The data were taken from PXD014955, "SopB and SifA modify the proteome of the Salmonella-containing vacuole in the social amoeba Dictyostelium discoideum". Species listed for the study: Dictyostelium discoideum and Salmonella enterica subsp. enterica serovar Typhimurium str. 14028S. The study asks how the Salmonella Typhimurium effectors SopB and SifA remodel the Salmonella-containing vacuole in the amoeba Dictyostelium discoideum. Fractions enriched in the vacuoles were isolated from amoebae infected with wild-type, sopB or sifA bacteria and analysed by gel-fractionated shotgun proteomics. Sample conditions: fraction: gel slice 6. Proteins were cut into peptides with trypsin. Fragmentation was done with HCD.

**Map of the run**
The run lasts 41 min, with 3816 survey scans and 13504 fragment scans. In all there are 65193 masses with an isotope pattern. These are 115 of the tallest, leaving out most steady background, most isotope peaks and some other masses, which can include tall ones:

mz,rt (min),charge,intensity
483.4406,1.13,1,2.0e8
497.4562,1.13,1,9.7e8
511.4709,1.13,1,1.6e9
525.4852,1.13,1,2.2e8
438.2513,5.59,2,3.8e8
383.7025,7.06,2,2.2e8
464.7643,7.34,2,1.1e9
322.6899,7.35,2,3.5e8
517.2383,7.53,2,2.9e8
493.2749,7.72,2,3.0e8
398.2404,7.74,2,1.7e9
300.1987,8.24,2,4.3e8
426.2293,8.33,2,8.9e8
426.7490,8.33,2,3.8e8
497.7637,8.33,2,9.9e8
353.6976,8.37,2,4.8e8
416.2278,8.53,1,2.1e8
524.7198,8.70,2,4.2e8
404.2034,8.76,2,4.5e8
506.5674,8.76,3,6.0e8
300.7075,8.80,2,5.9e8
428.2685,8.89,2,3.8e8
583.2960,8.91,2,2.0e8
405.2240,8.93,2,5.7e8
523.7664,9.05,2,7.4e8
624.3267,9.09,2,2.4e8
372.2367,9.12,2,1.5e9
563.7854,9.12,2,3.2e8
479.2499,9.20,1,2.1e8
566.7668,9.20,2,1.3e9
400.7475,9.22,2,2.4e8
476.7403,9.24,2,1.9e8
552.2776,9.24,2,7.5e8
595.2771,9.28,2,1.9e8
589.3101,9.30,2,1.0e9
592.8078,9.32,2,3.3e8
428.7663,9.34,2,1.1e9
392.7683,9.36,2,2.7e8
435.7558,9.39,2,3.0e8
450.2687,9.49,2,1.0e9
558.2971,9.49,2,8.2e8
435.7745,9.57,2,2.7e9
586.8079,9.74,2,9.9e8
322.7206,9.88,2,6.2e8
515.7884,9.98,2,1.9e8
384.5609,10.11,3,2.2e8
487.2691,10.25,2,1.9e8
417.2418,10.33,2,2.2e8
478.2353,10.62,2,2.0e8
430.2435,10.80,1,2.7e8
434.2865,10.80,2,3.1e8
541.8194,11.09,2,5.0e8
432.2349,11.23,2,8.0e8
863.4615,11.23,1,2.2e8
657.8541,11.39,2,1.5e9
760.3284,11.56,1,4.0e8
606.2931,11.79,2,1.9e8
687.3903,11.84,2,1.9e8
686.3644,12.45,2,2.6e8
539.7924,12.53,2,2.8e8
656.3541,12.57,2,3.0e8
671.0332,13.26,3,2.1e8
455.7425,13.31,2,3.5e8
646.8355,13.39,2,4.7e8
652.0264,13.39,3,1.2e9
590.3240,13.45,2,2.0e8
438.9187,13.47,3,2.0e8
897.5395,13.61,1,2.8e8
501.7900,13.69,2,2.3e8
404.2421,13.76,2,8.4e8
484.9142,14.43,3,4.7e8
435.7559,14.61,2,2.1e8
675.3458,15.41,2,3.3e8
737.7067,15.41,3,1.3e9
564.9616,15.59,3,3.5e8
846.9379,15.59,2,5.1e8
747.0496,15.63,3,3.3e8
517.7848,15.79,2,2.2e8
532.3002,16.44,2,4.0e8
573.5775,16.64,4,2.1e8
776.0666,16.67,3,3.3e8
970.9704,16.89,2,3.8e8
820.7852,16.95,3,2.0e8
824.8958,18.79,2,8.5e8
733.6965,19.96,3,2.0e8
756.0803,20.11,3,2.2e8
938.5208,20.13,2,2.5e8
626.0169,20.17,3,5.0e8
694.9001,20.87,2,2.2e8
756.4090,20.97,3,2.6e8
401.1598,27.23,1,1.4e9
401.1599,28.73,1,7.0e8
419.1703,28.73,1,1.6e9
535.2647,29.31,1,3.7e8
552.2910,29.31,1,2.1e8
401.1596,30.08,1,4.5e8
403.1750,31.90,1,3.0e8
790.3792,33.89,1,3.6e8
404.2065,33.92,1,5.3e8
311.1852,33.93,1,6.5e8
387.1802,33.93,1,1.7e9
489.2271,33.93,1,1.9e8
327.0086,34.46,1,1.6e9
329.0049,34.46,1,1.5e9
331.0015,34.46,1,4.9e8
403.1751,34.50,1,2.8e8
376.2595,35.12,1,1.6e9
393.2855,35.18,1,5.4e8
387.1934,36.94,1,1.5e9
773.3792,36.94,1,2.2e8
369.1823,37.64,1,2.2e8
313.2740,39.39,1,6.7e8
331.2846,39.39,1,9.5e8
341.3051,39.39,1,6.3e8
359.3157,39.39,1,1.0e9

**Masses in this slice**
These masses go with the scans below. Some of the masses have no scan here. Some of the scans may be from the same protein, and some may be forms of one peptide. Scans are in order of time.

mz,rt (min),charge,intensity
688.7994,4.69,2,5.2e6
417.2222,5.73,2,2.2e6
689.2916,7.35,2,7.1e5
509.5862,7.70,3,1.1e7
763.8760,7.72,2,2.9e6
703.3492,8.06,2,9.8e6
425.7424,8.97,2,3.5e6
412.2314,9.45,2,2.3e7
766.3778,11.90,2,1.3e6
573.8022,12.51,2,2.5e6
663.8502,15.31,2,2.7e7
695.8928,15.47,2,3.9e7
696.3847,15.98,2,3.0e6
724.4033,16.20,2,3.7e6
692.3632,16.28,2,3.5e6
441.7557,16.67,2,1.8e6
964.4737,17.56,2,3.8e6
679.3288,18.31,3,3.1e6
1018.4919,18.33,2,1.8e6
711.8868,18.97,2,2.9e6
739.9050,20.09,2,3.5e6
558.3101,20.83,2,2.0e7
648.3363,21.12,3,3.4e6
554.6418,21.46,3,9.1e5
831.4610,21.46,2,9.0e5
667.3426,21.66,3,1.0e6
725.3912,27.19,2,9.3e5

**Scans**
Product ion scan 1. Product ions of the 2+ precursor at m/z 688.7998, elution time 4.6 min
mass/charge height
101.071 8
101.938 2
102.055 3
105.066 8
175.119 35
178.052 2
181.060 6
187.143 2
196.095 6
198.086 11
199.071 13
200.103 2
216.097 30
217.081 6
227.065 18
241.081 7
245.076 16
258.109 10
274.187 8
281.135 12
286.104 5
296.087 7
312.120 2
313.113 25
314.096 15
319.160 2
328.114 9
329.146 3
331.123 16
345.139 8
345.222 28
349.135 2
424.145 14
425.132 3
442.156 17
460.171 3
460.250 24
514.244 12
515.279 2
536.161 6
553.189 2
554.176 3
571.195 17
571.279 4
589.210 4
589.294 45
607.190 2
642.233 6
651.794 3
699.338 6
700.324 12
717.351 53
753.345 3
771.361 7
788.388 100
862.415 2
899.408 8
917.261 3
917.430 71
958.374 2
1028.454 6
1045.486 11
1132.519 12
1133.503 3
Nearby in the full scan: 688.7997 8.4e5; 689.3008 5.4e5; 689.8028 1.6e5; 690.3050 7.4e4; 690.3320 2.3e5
Peptide candidates:
1. EDSQEAQEDAVR (99%)
From: Eukaryotic translation initiation factor 3 subunit M (eif3m, Q54KZ8)
Fragment matches:
175.119: y1
274.187: y2
345.222: y3
460.250: y4
589.294: y5
717.351: y6
788.388: y7
917.430: y8
1045.486: y9
1132.519: y10
245.076: b2
460.171: b4
589.210: b5
571.279: y5-H2O
699.338: y6-H2O
700.324: y6-NH3
771.361: y7-NH3
1028.454: y9-NH3
514.244: y9-H2O(2+)
227.065: b2-H2O
314.096: b3-H2O
442.156: b4-H2O
571.195: b5-H2O
642.233: b6-H2O
102.055: a1
217.081: a2
198.086: internal SQ-H2O
200.103: internal AQ
216.097: internal SQ
258.109: internal QE
313.113: internal DSQ-H2O
329.146: internal QEA
331.123: internal DSQ
345.139: internal SQE
101.071: Q immonium

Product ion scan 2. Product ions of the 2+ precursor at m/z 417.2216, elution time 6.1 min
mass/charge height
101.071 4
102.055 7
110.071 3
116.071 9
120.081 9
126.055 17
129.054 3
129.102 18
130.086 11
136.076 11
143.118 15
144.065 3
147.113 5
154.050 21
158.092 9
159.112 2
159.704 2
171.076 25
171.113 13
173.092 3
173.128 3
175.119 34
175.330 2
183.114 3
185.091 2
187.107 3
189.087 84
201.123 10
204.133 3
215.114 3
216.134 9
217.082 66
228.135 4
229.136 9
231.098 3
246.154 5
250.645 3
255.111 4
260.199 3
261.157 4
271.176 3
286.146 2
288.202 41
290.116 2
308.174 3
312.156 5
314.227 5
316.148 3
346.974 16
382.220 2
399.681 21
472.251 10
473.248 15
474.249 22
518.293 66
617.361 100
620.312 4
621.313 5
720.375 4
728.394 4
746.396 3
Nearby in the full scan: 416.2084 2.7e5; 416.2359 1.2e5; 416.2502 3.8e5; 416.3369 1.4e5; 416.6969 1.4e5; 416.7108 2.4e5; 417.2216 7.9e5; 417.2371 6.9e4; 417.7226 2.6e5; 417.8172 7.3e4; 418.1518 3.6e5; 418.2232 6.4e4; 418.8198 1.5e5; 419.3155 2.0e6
Peptide candidates:
1. SEVTELR (60%)
From: Keratin, type I cytoskeletal 16 (KRT16, P08779, Homo sapiens) (or a close relative), a common contaminant, if the peptide is right
Fragment matches:
175.119: y1
288.202: y2
518.293: y4
617.361: y5
217.082: b2
316.148: b3
158.092: y1-NH3
271.176: y2-NH3
250.645: y4-H2O(2+)
728.394: y6-H2O
189.087: a2
173.128: internal VT-CO
183.114: internal VT-H2O
201.123: internal VT
231.098: internal TE
102.055: E immonium

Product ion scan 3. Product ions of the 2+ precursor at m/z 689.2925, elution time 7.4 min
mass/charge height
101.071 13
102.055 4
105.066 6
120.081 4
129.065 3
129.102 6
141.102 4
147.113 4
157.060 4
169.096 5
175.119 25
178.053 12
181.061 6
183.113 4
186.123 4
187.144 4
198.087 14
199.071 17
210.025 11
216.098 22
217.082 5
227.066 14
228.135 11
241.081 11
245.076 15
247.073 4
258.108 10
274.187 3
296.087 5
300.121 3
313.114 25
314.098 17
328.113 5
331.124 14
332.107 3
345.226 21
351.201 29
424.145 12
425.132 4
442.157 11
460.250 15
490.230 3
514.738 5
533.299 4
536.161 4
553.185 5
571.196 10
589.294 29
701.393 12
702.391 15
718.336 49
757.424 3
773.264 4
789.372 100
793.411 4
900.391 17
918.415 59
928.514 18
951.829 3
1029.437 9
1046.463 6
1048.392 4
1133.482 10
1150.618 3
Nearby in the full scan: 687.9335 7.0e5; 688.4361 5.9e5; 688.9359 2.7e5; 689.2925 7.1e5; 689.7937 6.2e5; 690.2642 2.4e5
Against scan 1, the neutral mass is about 0.99 Da heavier. Recurring here: that scan's b2, y1, y2, y3, y4 and y5. Moved by the same mass: scan 1's y6 to 718.336, y7 to 789.372, y8 to 918.415.
Peptide candidates:
1. EDSQEAQ[Deamidated]EDAVR (99%)
From: Eukaryotic translation initiation factor 3 subunit M (eif3m, Q54KZ8)
Fragment matches:
175.119: y1
274.187: y2
345.226: y3
460.250: y4
589.294: y5
718.336: y6
789.372: y7
918.415: y8
245.076: b2
332.107: b3
1029.437: y9-NH3
514.738: y9-H2O(2+)
227.066: b2-H2O
314.098: b3-H2O
442.157: b4-H2O
571.196: b5-H2O
102.055: a1
217.082: a2
198.087: internal SQ-H2O
216.098: internal SQ
258.108: internal QE
313.114: internal DSQ-H2O
331.124: internal DSQ
101.071: Q immonium

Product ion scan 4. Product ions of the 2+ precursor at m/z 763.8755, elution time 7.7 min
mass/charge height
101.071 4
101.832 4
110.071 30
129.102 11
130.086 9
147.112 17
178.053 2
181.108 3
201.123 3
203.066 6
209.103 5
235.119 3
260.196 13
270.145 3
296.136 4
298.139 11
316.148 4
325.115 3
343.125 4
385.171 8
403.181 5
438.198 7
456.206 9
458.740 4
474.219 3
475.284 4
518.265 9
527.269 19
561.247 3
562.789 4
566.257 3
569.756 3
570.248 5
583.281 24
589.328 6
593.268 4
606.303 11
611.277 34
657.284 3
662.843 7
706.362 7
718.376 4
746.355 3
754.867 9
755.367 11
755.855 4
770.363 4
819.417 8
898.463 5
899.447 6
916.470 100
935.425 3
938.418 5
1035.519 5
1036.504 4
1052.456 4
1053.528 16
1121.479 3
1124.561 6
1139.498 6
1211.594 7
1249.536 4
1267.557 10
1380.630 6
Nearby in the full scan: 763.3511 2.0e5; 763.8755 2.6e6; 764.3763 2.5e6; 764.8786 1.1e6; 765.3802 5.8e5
Peptide candidates:
1. DSLSAHPTENSQLK (99%)
From: Eukaryotic translation initiation factor 3 subunit M (eif3m, Q54KZ8)
Fragment matches:
147.112: y1
260.196: y2
475.284: y4
589.328: y5
718.376: y6
819.417: y7
916.470: y8
458.740: y8(2+)
1053.528: y9
527.269: y9(2+)
1124.561: y10
562.789: y10(2+)
1211.594: y11
606.303: y11(2+)
662.843: y12(2+)
706.362: y13(2+)
203.066: b2
316.148: b3
403.181: b4
474.219: b5
611.277: b6
938.418: b9
1052.456: b10
1139.498: b11
570.248: b11(2+)
1267.557: b12
1380.630: b13
129.102: y1-H2O
130.086: y1-NH3
898.463: y8-H2O
899.447: y8-NH3
1035.519: y9-H2O
1036.504: y9-NH3
518.265: y9-H2O(2+)
298.139: b3-H2O
385.171: b4-H2O
456.206: b5-H2O
593.268: b6-H2O
1121.479: b11-H2O
561.247: b11-H2O(2+)
1249.536: b12-H2O
583.281: a6
754.867: prec-H2O(2+)
755.367: prec-NH3(2+)
181.108: internal AH-CO
201.123: internal SL
209.103: internal AH
235.119: internal HP
296.136: internal SAH
657.284: internal PTENSQ
101.071: Q immonium
110.071: H immonium

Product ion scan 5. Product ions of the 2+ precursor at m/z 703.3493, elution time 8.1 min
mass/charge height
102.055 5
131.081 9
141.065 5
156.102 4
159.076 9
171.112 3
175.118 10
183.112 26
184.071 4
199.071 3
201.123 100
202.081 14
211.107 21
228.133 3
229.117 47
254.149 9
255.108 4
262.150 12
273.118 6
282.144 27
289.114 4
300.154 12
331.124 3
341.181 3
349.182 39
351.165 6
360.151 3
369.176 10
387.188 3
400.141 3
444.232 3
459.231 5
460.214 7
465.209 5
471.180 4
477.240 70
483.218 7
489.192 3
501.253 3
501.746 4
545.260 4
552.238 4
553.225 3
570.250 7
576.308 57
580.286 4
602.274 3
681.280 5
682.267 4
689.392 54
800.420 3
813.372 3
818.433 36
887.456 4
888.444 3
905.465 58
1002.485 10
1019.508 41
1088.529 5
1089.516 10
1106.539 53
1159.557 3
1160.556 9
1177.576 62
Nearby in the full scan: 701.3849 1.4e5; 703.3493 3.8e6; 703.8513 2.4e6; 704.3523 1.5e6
Peptide candidates:
1. EVASNSELVQSSR (99%)
From: Keratin, type I cytoskeletal 16 (KRT16, P08779, Homo sapiens) (or a close relative), a common contaminant
Fragment matches:
175.118: y1
262.150: y2
349.182: y3
477.240: y4
576.308: y5
689.392: y6
818.433: y7
905.465: y8
1019.508: y9
1106.539: y10
1177.576: y11
229.117: b2
300.154: b3
387.188: b4
459.231: y4-H2O
460.214: y4-NH3
800.420: y7-H2O
887.456: y8-H2O
888.444: y8-NH3
444.232: y8-H2O(2+)
1002.485: y9-NH3
501.253: y9-H2O(2+)
501.746: y9-NH3(2+)
1088.529: y10-H2O
1089.516: y10-NH3
545.260: y10-NH3(2+)
1159.557: y11-H2O
1160.556: y11-NH3
580.286: y11-H2O(2+)
211.107: b2-H2O
282.144: b3-H2O
369.176: b4-H2O
483.218: b5-H2O
570.250: b6-H2O
102.055: a1
201.123: a2
131.081: internal AS-CO
141.065: internal AS-H2O
159.076: internal AS
171.112: internal VA
184.071: internal SN-H2O
202.081: internal SN
228.133: internal VQ
255.108: internal ASN-H2O
273.118: internal ASN
289.114: internal SNS
331.124: internal NSE
360.151: internal ASNS

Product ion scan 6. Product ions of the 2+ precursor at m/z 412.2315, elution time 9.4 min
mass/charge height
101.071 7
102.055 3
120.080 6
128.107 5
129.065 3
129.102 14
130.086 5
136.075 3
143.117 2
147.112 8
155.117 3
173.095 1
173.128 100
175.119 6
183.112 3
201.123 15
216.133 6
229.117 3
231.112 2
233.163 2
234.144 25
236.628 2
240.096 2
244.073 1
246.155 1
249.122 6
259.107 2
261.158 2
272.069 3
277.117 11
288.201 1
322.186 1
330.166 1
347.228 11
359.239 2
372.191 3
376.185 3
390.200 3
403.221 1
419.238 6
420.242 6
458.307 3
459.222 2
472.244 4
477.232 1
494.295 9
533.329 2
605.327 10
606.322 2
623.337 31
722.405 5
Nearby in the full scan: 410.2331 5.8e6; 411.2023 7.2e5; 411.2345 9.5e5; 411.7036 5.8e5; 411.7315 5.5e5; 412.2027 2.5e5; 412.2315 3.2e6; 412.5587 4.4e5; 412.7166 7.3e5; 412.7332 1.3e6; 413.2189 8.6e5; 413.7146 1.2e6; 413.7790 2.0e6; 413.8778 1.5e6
Peptide candidates:
1. TVEFLSK (99%)
From: Eukaryotic translation initiation factor 3 subunit M (eif3m, Q54KZ8)
Fragment matches:
147.112: y1
234.144: y2
347.228: y3
494.295: y4
623.337: y5
722.405: y6
201.123: b2
330.166: b3
477.232: b4
129.102: y1-H2O
130.086: y1-NH3
216.133: y2-H2O
605.327: y5-H2O
183.112: b2-H2O
459.222: b4-H2O
173.128: a2
403.221: prec-H2O(2+)
229.117: internal VE
233.163: internal FL-CO
249.122: internal EF-CO
259.107: internal EF-H2O
261.158: internal FL
277.117: internal EF
372.191: internal EFL-H2O
376.185: internal VEF
390.200: internal EFL
102.055: E immonium
120.080: F immonium

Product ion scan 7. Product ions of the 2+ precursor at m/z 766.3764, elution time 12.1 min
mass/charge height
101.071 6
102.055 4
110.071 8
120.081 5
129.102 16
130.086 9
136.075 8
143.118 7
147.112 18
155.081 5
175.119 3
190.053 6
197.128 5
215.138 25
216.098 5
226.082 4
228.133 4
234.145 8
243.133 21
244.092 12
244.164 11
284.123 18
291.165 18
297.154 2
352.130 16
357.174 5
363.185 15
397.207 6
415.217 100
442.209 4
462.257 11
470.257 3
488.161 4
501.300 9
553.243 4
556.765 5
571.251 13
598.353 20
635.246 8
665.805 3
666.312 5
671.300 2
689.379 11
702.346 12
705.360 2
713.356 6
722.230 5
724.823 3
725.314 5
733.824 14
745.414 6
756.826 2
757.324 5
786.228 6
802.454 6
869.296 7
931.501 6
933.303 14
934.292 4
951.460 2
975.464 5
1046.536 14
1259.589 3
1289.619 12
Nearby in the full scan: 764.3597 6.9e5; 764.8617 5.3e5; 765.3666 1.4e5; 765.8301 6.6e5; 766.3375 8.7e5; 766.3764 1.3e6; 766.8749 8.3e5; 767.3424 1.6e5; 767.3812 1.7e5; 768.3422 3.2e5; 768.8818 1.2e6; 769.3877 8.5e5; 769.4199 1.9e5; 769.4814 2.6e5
Peptide candidates:
1. LENEDEINIVSQ[Deamidated]K (98%)
From: Eukaryotic translation initiation factor 3 subunit M (eif3m, Q54KZ8)
Fragment matches:
147.112: y1
363.185: y3
462.257: y4
689.379: y6
802.454: y7
931.501: y8
1046.536: y9
1289.619: y11
243.133: b2
357.174: b3
129.102: y1-H2O
130.086: y1-NH3
215.138: a2
470.257: internal EINI
488.161: internal ENED
102.055: E immonium

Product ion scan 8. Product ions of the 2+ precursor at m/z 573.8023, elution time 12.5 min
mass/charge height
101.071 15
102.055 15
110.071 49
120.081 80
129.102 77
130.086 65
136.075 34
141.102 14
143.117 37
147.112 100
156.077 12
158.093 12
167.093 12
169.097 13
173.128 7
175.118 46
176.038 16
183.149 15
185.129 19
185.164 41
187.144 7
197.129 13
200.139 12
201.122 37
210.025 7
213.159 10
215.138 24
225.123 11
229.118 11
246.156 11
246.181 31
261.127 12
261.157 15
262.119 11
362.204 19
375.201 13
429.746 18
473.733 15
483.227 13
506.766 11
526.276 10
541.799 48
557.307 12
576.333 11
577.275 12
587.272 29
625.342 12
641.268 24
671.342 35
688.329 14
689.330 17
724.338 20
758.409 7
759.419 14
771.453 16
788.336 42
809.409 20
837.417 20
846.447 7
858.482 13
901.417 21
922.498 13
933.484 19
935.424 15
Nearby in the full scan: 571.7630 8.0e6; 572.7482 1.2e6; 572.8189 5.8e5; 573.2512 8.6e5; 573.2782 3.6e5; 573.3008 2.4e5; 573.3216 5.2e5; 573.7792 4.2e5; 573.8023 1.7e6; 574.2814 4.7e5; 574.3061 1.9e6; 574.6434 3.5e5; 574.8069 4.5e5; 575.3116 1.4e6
Peptide candidates:
1. [Formyl]-M[Oxidation]LSHQFLVK (85%)
From: Eukaryotic translation initiation factor 3 subunit M (eif3m, Q54KZ8)
Fragment matches:
147.112: y1
246.181: y2
771.453: y6
858.482: y7
429.746: y7(2+)
176.038: b1
641.268: b5
788.336: b6
901.417: b7
129.102: y1-H2O
130.086: y1-NH3
225.123: b2-CH4SO
577.275: b5-CH4SO
724.338: b6-CH4SO
261.127: a2
541.799: prec-CH4SO(2+)
526.276: internal HQFL
101.071: Q immonium
110.071: H immonium
120.081: F immonium

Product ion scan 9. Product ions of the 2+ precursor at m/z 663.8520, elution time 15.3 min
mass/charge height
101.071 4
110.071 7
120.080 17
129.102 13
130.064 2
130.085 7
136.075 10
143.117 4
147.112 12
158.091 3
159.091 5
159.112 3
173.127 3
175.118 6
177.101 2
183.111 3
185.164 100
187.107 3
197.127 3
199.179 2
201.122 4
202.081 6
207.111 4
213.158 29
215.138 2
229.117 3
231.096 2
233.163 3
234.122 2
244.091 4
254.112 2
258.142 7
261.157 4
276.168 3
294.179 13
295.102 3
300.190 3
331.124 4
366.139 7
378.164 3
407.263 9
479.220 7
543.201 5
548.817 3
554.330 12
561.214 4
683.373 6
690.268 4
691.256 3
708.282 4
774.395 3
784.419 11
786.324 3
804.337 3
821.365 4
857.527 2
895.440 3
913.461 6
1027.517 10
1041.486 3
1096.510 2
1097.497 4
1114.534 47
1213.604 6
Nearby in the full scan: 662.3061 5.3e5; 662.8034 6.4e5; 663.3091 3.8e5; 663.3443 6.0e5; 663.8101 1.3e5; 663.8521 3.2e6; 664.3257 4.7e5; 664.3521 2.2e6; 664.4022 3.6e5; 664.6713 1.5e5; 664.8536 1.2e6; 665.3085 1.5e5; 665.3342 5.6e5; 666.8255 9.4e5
Peptide candidates:
1. IVSNETEFLFK (99%)
From: Eukaryotic translation initiation factor 3 subunit M (eif3m, Q54KZ8)
Fragment matches:
147.112: y1
294.179: y2
407.263: y3
554.330: y4
683.373: y5
784.419: y6
913.461: y7
1114.534: y9
1213.604: y10
213.158: b2
300.190: b3
129.102: y1-H2O
130.085: y1-NH3
276.168: y2-H2O
185.164: a2
159.112: internal VS-CO
187.107: internal VS
202.081: internal SN
231.096: internal ET
233.163: internal FL-CO
244.091: internal NE
261.157: internal FL
331.124: internal SNE
378.164: internal TEF
120.080: F immonium

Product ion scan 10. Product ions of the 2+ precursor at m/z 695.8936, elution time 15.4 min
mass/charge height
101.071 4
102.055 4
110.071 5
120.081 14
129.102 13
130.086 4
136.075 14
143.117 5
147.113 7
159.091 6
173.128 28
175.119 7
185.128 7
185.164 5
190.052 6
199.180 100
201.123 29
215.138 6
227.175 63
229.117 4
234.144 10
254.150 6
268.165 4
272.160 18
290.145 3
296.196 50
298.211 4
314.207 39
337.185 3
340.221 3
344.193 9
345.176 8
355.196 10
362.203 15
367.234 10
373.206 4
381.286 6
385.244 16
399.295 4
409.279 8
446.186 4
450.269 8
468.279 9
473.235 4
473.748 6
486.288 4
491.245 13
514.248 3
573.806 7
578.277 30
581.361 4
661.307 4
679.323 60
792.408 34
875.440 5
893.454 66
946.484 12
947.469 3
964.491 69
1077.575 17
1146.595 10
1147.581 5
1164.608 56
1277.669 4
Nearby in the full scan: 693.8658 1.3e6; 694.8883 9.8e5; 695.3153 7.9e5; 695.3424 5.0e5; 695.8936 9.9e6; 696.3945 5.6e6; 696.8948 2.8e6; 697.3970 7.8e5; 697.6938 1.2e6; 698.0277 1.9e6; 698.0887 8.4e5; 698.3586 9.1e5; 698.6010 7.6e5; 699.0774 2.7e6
Peptide candidates:
1. LLSLATLTSEQSK (99%)
From: Eukaryotic translation initiation factor 3 subunit M (eif3m, Q54KZ8)
Fragment matches:
147.113: y1
234.144: y2
362.203: y3
491.245: y4
578.277: y5
679.323: y6
792.408: y7
893.454: y8
964.491: y9
1077.575: y10
1164.608: y11
227.175: b2
314.207: b3
129.102: y1-H2O
130.086: y1-NH3
344.193: y3-H2O
345.176: y3-NH3
473.235: y4-H2O
661.307: y6-H2O
875.440: y8-H2O
946.484: y9-H2O
947.469: y9-NH3
473.748: y9-H2O(2+)
1146.595: y11-H2O
1147.581: y11-NH3
573.806: y11-H2O(2+)
296.196: b3-H2O
409.279: b4-H2O
581.361: b6-H2O
199.180: a2
173.128: internal LS-CO
185.128: internal LA
201.123: internal LS
215.138: internal TL
254.150: internal SLA-H2O
272.160: internal SLA
373.206: internal SLAT
385.244: internal LSLA
446.186: internal TSEQ
101.071: Q immonium
102.055: E immonium

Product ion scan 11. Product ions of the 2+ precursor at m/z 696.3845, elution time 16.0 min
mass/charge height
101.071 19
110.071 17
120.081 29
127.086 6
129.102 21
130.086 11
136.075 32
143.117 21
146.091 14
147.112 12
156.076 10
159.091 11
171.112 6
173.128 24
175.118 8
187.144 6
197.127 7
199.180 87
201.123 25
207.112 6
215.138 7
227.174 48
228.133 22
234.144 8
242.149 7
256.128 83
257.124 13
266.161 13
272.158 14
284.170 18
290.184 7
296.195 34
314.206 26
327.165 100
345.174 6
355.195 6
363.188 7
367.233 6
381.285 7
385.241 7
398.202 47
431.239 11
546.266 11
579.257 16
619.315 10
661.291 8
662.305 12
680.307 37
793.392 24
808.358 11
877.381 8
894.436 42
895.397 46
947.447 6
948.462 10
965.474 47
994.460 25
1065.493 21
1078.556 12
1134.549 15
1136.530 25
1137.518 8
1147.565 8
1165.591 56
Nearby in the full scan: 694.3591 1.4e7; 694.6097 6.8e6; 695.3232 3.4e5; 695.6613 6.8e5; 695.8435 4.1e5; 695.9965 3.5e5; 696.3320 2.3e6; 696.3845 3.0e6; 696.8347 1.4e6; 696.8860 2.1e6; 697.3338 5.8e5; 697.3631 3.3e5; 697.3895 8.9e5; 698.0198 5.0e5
Compared with scan 10, this peptide measures about 0.98 Da heavier. Shared peaks include scan 10's b2, b3, y1 and y2. Moved by the same mass: that scan's y3 to 363.188, y5 to 579.257, y6 to 680.307, y7 to 793.392, y8 to 894.436.
Peptide candidates:
1. LLSLATLTSEQ[Deamidated]SK (99%)
From: Eukaryotic translation initiation factor 3 subunit M (eif3m, Q54KZ8)
Fragment matches:
147.112: y1
234.144: y2
363.188: y3
579.257: y5
680.307: y6
793.392: y7
894.436: y8
965.474: y9
1078.556: y10
1165.591: y11
227.174: b2
314.206: b3
129.102: y1-H2O
130.086: y1-NH3
345.174: y3-H2O
296.195: b3-H2O
199.180: a2
272.158: internal SLA
385.241: internal LSLA

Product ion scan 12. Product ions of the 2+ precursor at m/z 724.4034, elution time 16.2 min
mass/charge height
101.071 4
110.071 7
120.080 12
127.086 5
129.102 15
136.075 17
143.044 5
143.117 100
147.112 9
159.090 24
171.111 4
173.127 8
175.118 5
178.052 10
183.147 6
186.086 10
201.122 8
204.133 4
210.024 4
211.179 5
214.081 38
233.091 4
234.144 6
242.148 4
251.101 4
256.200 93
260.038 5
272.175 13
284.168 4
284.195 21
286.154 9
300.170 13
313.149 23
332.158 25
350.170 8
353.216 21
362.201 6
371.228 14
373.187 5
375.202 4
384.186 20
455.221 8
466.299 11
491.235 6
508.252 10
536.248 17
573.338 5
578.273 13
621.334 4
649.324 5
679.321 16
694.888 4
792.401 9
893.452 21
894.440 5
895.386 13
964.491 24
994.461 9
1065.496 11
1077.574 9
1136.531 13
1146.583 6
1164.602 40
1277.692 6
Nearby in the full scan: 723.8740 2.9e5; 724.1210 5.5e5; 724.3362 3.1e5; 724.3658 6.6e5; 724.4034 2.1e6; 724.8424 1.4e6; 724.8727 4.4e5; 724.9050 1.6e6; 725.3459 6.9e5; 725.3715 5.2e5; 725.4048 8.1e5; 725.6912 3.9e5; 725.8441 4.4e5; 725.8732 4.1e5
Against scan 10, the neutral mass is about 57.02 Da heavier. Shared peaks include scan 10's y3, y5, y6, y7, y8, y9, y10 and y11. Shifted by that mass: scan 10's b2 to 284.195, b3 to 371.228.
Peptide candidates:
1. [Carbamidomethyl]-LLSLATLTSEQSK (75%)
From: Eukaryotic translation initiation factor 3 subunit M (eif3m, Q54KZ8), if the peptide is right
Fragment matches:
147.112: y1
234.144: y2
362.201: y3
578.273: y5
679.321: y6
792.401: y7
893.452: y8
964.491: y9
1077.574: y10
1164.602: y11
1277.692: y12
171.111: b1
284.195: b2
371.228: b3
129.102: y1-H2O
1146.583: y11-H2O
353.216: b3-H2O
466.299: b4-H2O
143.117: a1
256.200: a2
173.127: internal LS-CO
201.122: internal LS
101.071: Q immonium

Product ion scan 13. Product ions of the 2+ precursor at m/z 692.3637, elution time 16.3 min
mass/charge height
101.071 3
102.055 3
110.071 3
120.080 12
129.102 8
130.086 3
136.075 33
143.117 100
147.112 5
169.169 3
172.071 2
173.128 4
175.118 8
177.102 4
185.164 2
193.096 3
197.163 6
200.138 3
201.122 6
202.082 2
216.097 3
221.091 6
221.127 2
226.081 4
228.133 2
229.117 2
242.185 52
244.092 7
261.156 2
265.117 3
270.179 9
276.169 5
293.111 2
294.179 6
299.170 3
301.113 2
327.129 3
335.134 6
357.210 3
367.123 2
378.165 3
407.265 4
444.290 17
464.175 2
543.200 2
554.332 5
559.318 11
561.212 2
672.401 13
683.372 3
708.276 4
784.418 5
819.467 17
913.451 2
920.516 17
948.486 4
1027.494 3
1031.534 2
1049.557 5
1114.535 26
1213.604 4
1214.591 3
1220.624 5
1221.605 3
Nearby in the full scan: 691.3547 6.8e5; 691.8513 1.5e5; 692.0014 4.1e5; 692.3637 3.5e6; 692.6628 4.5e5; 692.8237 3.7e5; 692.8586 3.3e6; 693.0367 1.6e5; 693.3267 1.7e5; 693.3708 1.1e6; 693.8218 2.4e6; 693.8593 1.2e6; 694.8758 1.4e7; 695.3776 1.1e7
Compared with scan 9, this peptide measures about 57.02 Da heavier. The peaks in common include scan 9's y2, y3, y4, y5, y6, y7, y9 and y10. Shifted by that mass: scan 9's b2 to 270.179, b3 to 357.210.
Peptide candidates:
1. [Carbamidomethyl]-IVSNETEFLFK (90%)
From: Eukaryotic translation initiation factor 3 subunit M (eif3m, Q54KZ8)
Fragment matches:
147.112: y1
294.179: y2
407.265: y3
554.332: y4
683.372: y5
784.418: y6
913.451: y7
1027.494: y8
1114.535: y9
1213.604: y10
270.179: b2
357.210: b3
129.102: y1-H2O
130.086: y1-NH3
276.169: y2-H2O
143.117: a1
242.185: a2
202.082: internal SN
216.097: internal NE-CO
226.081: internal NE-H2O
244.092: internal NE
261.156: internal FL
378.165: internal TEF
102.055: E immonium
120.080: F immonium

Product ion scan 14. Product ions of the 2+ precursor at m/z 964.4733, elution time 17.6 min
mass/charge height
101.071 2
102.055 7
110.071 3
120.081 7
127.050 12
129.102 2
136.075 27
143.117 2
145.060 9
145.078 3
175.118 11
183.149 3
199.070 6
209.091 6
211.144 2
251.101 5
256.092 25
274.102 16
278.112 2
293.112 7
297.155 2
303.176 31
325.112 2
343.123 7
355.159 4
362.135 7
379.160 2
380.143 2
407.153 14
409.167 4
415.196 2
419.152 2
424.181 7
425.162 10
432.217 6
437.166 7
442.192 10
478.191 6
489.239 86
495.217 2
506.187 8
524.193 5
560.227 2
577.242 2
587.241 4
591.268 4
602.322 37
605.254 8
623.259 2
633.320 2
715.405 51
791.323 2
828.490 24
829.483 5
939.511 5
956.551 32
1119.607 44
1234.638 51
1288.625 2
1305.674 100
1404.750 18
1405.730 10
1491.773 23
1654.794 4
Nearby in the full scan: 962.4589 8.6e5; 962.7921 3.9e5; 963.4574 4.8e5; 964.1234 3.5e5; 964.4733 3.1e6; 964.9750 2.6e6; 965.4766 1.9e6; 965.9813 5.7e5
Peptide candidates:
1. GSEYSVADYQILIGEQR (99%)
From: Eukaryotic translation initiation factor 3 subunit M (eif3m, Q54KZ8)
Fragment matches:
175.118: y1
303.176: y2
432.217: y3
489.239: y4
602.322: y5
715.405: y6
828.490: y7
956.551: y8
1119.607: y9
1234.638: y10
1305.674: y11
1404.750: y12
1491.773: y13
145.060: b2
274.102: b3
437.166: b4
524.193: b5
623.259: b6
415.196: y3-NH3
939.511: y8-NH3
127.050: b2-H2O
256.092: b3-H2O
419.152: b4-H2O
506.187: b5-H2O
605.254: b6-H2O
791.323: b8-H2O
409.167: a4
251.101: internal YS
293.112: internal EY
362.135: internal SEY-H2O
380.143: internal SEY
407.153: internal DYQ
478.191: internal ADYQ
101.071: Q immonium
102.055: E immonium
136.075: Y immonium

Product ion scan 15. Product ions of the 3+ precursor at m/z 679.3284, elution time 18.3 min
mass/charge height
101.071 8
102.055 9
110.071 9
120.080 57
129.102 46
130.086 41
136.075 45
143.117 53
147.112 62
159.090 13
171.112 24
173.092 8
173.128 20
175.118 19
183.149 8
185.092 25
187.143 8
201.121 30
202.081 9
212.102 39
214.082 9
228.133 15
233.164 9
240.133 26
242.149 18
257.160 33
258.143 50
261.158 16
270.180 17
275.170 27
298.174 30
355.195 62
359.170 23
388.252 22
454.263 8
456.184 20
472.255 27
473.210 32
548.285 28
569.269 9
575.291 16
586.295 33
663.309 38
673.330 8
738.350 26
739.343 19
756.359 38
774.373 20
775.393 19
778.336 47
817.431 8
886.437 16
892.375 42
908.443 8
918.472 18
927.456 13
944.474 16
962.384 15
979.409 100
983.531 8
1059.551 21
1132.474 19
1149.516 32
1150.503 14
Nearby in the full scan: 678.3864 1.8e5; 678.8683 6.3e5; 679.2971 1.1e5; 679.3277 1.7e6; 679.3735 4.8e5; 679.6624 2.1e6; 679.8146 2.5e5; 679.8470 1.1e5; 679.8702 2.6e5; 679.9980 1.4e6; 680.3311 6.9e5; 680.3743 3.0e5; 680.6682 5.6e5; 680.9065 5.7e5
Peptide candidates:
1. NPNFLSTIGLSNDDC[Carbamidomethyl]LQK (99%)
From: Eukaryotic translation initiation factor 3 subunit M (eif3m, Q54KZ8)
Fragment matches:
147.112: y1
275.170: y2
388.252: y3
548.285: y4
663.309: y5
778.336: y6
892.375: y7
979.409: y8
1149.516: y10
212.102: b2
473.210: b4
586.295: b5
673.330: b6
774.373: b7
944.474: b9
129.102: y1-H2O
130.086: y1-NH3
257.160: y2-H2O
258.143: y2-NH3
962.384: y8-NH3
1132.474: y10-NH3
456.184: b4-NH3
569.269: b5-NH3
756.359: b7-H2O
927.456: b9-NH3
143.117: internal IG-CO
171.112: internal IG
173.128: internal LS-CO
201.121: internal LS
202.081: internal SN
233.164: internal FL-CO
242.149: internal LQ
261.158: internal FL
359.170: internal PNF
472.255: internal PNFL
101.071: Q immonium
120.080: F immonium

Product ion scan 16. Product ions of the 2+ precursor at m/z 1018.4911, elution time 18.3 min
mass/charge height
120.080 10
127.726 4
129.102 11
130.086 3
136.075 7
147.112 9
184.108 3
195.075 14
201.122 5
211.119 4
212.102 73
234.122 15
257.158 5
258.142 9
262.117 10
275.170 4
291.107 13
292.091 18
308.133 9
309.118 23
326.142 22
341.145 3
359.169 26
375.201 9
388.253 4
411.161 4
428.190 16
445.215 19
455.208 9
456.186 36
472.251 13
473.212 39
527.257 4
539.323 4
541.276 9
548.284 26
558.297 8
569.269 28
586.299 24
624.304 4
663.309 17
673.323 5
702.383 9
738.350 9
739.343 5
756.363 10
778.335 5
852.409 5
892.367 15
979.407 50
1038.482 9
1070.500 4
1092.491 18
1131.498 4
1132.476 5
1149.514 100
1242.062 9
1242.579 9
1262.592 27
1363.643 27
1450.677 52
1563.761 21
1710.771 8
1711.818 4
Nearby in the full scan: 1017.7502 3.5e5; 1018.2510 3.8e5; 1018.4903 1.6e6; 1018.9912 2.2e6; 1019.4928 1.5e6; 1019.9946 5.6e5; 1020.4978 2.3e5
Same neutral mass as scan 15, at another charge and at about the same time. The peaks in common include that scan's y1, y2, y3, y4, y5, y6, y8 and y10.
Peptide candidates:
1. NPNFLSTIGLSNDDC[Carbamidomethyl]LQK (99%)
From: Eukaryotic translation initiation factor 3 subunit M (eif3m, Q54KZ8)
Fragment matches:
147.112: y1
275.170: y2
388.253: y3
548.284: y4
663.309: y5
778.335: y6
979.407: y8
1092.491: y9
1149.514: y10
1262.592: y11
1363.643: y12
1450.677: y13
1563.761: y14
212.102: b2
326.142: b3
473.212: b4
586.299: b5
673.323: b6
129.102: y1-H2O
130.086: y1-NH3
257.158: y2-H2O
258.142: y2-NH3
1131.498: y10-H2O
195.075: b2-NH3
308.133: b3-H2O
309.118: b3-NH3
456.186: b4-NH3
569.269: b5-NH3
756.363: b7-H2O
184.108: a2
445.215: a4
558.297: a5
201.122: internal LS
234.122: internal NF-CO
262.117: internal NF
359.169: internal PNF
375.201: internal NFL
472.251: internal PNFL
120.080: F immonium

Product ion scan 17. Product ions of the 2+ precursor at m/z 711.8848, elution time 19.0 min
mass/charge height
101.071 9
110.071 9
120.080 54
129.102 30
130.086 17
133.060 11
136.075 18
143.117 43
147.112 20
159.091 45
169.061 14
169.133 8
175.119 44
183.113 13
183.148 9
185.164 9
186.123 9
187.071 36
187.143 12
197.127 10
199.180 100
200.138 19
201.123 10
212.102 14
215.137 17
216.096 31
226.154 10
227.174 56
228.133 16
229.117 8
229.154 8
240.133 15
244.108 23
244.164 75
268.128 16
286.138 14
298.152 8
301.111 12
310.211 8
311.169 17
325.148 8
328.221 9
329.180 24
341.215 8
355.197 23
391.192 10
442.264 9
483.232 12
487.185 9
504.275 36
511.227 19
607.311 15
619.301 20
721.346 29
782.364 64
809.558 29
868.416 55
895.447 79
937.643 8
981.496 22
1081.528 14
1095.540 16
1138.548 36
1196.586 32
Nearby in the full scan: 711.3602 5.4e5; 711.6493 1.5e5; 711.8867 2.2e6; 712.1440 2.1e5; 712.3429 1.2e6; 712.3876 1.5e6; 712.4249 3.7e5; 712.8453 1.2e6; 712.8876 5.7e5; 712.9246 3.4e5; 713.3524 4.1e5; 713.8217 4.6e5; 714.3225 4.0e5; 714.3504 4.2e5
Peptide candidates:
1. ILTNLFNSFQ[Deamidated]PK (95%)
From: Eukaryotic translation initiation factor 3 subunit M (eif3m, Q54KZ8)
Fragment matches:
147.112: y1
244.164: y2
607.311: y5
721.346: y6
868.416: y7
981.496: y8
1095.540: y9
1196.586: y10
227.174: b2
328.221: b3
442.264: b4
129.102: y1-H2O
130.086: y1-NH3
226.154: y2-H2O
355.197: y3-H2O
310.211: b3-H2O
199.180: a2
311.169: internal LTN-H2O
329.180: internal LTN
120.080: F immonium

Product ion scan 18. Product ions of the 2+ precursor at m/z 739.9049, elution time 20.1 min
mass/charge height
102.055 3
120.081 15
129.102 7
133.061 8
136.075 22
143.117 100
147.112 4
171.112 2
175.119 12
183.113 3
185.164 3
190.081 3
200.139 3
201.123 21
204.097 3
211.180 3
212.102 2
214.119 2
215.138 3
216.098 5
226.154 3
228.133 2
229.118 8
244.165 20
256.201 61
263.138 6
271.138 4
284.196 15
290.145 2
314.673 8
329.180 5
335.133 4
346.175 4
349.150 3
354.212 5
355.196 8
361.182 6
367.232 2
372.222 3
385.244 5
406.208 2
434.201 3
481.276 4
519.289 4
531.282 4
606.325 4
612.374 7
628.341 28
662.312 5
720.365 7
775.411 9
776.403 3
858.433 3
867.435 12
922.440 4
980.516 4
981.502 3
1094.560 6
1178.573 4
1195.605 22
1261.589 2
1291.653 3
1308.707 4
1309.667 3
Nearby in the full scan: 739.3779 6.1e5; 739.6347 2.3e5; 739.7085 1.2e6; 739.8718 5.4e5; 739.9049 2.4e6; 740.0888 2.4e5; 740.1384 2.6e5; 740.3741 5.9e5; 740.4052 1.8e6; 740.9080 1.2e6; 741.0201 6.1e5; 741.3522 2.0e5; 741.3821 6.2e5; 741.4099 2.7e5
Peptide candidates:
1. [Carbamidomethyl]-ILTNLFNSFQPK (85%)
From: Eukaryotic translation initiation factor 3 subunit M (eif3m, Q54KZ8)
Fragment matches:
147.112: y1
244.165: y2
372.222: y3
519.289: y4
606.325: y5
720.365: y6
867.435: y7
980.516: y8
1094.560: y9
1195.605: y10
171.112: b1
284.196: b2
385.244: b3
612.374: b5
129.102: y1-H2O
226.154: y2-H2O
354.212: y3-H2O
355.196: y3-NH3
1178.573: y10-NH3
1291.653: y11-NH3
367.232: b3-H2O
481.276: b4-H2O
143.117: a1
256.201: a2
200.139: internal NL-CO
215.138: internal LT
216.098: internal TN
228.133: internal NL
329.180: internal LTN
349.150: internal FNS
120.081: F immonium

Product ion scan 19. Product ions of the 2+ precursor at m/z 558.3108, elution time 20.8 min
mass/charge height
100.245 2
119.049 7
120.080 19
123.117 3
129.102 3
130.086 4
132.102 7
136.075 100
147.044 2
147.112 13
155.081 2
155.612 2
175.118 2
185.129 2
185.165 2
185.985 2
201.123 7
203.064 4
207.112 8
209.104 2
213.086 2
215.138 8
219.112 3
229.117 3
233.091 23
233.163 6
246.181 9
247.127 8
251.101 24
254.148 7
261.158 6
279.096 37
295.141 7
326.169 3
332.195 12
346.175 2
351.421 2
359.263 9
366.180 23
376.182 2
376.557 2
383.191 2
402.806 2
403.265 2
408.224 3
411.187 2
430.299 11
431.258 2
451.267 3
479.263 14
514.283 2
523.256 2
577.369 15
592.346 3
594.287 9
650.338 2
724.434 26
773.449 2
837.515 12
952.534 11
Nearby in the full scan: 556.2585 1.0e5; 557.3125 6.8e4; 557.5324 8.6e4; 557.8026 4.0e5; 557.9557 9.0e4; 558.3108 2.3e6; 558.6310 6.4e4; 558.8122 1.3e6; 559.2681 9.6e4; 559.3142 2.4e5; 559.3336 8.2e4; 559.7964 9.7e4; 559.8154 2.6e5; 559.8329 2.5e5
Peptide candidates:
1. YDIFFALVK (99%)
From: Eukaryotic translation initiation factor 3 subunit M (eif3m, Q54KZ8)
Fragment matches:
147.112: y1
246.181: y2
359.263: y3
430.299: y4
577.369: y5
724.434: y6
837.515: y7
952.534: y8
279.096: b2
129.102: y1-H2O
130.086: y1-NH3
251.101: a2
185.129: internal AL
201.123: internal DI-CO
219.112: internal FA
229.117: internal DI
233.163: internal IF-CO
261.158: internal IF
295.141: internal FF
332.195: internal FAL
366.180: internal FFA
376.182: internal DIF
408.224: internal IFF
479.263: internal IFFA
120.080: F immonium
136.075: Y immonium

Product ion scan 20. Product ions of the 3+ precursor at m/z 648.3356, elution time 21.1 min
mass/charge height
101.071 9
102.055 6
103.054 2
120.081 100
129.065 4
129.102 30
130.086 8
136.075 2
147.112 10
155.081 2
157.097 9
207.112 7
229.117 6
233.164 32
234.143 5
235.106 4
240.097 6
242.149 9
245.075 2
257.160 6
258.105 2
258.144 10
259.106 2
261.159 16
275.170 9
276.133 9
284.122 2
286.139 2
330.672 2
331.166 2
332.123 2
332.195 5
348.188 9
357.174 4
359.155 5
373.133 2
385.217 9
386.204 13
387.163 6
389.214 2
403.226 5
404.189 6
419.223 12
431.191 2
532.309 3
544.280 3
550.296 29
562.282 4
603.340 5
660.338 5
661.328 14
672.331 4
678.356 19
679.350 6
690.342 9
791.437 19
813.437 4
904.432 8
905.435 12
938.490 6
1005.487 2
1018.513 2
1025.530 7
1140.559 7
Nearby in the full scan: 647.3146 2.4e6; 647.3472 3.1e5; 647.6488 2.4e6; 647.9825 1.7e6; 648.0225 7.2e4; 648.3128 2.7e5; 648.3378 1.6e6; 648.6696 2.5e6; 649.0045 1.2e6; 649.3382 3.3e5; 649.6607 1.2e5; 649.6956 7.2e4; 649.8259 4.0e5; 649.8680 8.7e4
Peptide candidates:
1. IFATEQLDSFLQFQQK (99%)
From: Eukaryotic translation initiation factor 3 subunit M (eif3m, Q54KZ8)
Fragment matches:
147.112: y1
275.170: y2
403.226: y3
550.296: y4
678.356: y5
791.437: y6
1025.530: y8
1140.559: y9
261.159: b2
332.195: b3
562.282: b5
690.342: b6
1005.487: b9
129.102: y1-H2O
130.086: y1-NH3
257.160: y2-H2O
258.144: y2-NH3
385.217: y3-H2O
386.204: y3-NH3
661.328: y5-NH3
331.166: y5-NH3(2+)
544.280: b5-H2O
672.331: b6-H2O
233.164: a2
207.112: internal SF-CO
229.117: internal LD
235.106: internal SF
240.097: internal EQ-H2O
242.149: internal QL
258.105: internal EQ
276.133: internal QF
348.188: internal SFL
357.174: internal QLD
359.155: internal TEQ
389.214: internal FLQ
404.189: internal QFQ
101.071: Q immonium
102.055: E immonium
120.081: F immonium

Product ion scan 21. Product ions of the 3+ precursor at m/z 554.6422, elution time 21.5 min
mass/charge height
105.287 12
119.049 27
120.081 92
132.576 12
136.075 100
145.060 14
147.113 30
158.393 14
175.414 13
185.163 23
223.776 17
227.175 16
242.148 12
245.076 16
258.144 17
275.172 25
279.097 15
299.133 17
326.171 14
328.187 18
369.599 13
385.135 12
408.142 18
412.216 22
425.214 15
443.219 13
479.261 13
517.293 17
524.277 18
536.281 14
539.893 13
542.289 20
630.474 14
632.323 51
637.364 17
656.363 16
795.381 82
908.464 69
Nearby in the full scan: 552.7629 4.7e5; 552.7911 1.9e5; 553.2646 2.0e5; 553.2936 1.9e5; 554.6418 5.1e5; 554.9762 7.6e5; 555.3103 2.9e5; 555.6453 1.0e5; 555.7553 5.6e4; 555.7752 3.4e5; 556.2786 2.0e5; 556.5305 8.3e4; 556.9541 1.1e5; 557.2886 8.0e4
Peptide candidates:
1. GSGGALVLVIYDEIQK (99%)
From: Mitochondrial substrate carrier family protein ancA (ancA, O97470)
Fragment matches:
147.113: y1
275.172: y2
517.293: y4
632.323: y5
795.381: y6
908.464: y7
145.060: b2
443.219: b6
542.289: b7
258.144: y2-NH3
425.214: b6-H2O
524.277: b7-H2O
637.364: b8-H2O
242.148: internal IQ
245.076: internal DE
279.097: internal YD
136.075: Y immonium

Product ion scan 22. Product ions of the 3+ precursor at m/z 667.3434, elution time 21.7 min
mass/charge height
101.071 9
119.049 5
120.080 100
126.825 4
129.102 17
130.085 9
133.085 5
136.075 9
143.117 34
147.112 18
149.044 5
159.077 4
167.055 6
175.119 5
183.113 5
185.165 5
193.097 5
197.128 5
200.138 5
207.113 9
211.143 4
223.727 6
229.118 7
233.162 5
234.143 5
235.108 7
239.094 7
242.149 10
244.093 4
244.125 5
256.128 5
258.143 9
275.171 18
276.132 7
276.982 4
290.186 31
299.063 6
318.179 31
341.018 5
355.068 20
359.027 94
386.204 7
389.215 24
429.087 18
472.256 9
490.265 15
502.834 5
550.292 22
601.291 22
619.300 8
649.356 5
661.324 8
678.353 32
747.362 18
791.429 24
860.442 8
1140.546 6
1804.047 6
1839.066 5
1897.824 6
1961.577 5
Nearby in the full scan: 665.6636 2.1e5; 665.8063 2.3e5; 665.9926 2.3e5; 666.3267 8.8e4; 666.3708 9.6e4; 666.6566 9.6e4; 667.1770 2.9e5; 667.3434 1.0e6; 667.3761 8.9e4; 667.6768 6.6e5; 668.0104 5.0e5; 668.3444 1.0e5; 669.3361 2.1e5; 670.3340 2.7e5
Relative to scan 20, the neutral mass is about 57.02 Da heavier. Recurring here: scan 20's y1, y2, y4, y5, y6 and y9. Moved by the same mass: that scan's b2 to 318.179, b3 to 389.215, b5 to 619.300, b6 to 747.362.
Peptide candidates:
1. [Carbamidomethyl]-IFATEQLDSFLQFQQK (70%)
From: Eukaryotic translation initiation factor 3 subunit M (eif3m, Q54KZ8), if the peptide is right
Fragment matches:
147.112: y1
275.171: y2
550.292: y4
678.353: y5
791.429: y6
1140.546: y9
318.179: b2
389.215: b3
490.265: b4
619.300: b5
747.362: b6
860.442: b7
129.102: y1-H2O
130.085: y1-NH3
258.143: y2-NH3
386.204: y3-NH3
661.324: y5-NH3
472.256: b4-H2O
601.291: b5-H2O
143.117: a1
290.186: a2
229.118: internal LD
242.149: internal QL
276.132: internal QF
101.071: Q immonium
120.080: F immonium

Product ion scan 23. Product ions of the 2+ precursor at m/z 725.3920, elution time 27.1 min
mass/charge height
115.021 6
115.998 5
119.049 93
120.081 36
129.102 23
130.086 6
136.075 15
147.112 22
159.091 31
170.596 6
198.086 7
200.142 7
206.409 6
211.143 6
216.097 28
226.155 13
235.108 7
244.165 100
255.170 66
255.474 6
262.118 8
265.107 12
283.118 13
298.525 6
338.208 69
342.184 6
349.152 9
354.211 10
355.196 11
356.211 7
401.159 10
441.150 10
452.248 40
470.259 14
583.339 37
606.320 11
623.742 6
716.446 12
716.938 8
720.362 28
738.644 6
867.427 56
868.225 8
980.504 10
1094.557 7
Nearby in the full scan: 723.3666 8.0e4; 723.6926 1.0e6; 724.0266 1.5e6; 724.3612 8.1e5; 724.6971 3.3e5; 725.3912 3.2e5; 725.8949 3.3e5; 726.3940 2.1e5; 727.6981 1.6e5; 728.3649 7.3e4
Against scan 18, this peptide measures about 29.03 Da lighter. Shared peaks include that scan's y1, y2, y5, y6, y7, y8 and y9. Shifted by that mass: that scan's b2 to 255.170, b3 to 356.211, b5 to 583.339.
Peptide candidates:
1. [Formyl]-ILTNLFNSFQPK (90%)
From: Eukaryotic translation initiation factor 3 subunit M (eif3m, Q54KZ8)
Fragment matches:
147.112: y1
244.165: y2
606.320: y5
720.362: y6
867.427: y7
980.504: y8
1094.557: y9
255.170: b2
356.211: b3
470.259: b4
583.339: b5
129.102: y1-H2O
130.086: y1-NH3
226.155: y2-H2O
354.211: y3-H2O
355.196: y3-NH3
338.208: b3-H2O
452.248: b4-H2O
198.086: internal TN-H2O
216.097: internal TN
235.108: internal SF
262.118: internal FN
120.081: F immonium

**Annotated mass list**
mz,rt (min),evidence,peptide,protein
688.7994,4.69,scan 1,EDSQEAQEDAVR,eif3m
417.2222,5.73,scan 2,SEVTELR (uncertain),"KRT16 of Homo sapiens (or a close relative), a contaminant, if the peptide is right"
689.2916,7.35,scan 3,EDSQEAQ[Deamidated]EDAVR,eif3m
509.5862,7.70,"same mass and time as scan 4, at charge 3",DSLSAHPTENSQLK,eif3m
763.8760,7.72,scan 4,DSLSAHPTENSQLK,eif3m
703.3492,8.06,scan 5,EVASNSELVQSSR,"KRT16 of Homo sapiens (or a close relative), a contaminant"
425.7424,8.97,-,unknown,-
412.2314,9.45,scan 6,TVEFLSK,eif3m
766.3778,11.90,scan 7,LENEDEINIVSQ[Deamidated]K,eif3m
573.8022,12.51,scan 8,[Formyl]-M[Oxidation]LSHQFLVK,eif3m
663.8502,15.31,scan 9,IVSNETEFLFK,eif3m
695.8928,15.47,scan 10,LLSLATLTSEQSK,eif3m
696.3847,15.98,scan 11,LLSLATLTSEQ[Deamidated]SK,eif3m
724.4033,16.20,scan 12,[Carbamidomethyl]-LLSLATLTSEQSK (uncertain),"eif3m, if the peptide is right"
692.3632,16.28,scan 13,[Carbamidomethyl]-IVSNETEFLFK,eif3m
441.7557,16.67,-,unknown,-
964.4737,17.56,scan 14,GSEYSVADYQILIGEQR,eif3m
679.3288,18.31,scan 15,NPNFLSTIGLSNDDC[Carbamidomethyl]LQK,eif3m
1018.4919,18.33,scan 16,NPNFLSTIGLSNDDC[Carbamidomethyl]LQK,eif3m
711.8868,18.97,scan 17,ILTNLFNSFQ[Deamidated]PK,eif3m
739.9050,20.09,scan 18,[Carbamidomethyl]-ILTNLFNSFQPK,eif3m
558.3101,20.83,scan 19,YDIFFALVK,eif3m
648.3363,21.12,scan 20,IFATEQLDSFLQFQQK,eif3m
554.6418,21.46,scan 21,GSGGALVLVIYDEIQK,ancA
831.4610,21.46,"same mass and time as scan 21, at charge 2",GSGGALVLVIYDEIQK,ancA
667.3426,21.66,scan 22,[Carbamidomethyl]-IFATEQLDSFLQFQQK (uncertain),"eif3m, if the peptide is right"
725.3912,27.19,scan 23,[Formyl]-ILTNLFNSFQPK,eif3m

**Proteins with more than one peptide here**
- Scans 1, 3, 4, 6, 7, 8, 9, 10, 11, 13, 14, 15, 16, 17, 18, 19, 20 and 23: 12 peptides of Eukaryotic translation initiation factor 3 subunit M (eif3m, Q54KZ8). These scans cover residues 29-63, 86-98, 101-114, 117-128, 133-141, 190-198, 206-217, 260-293 and 296-308 of its 401 residues. Scans 12 and 22 may belong here too.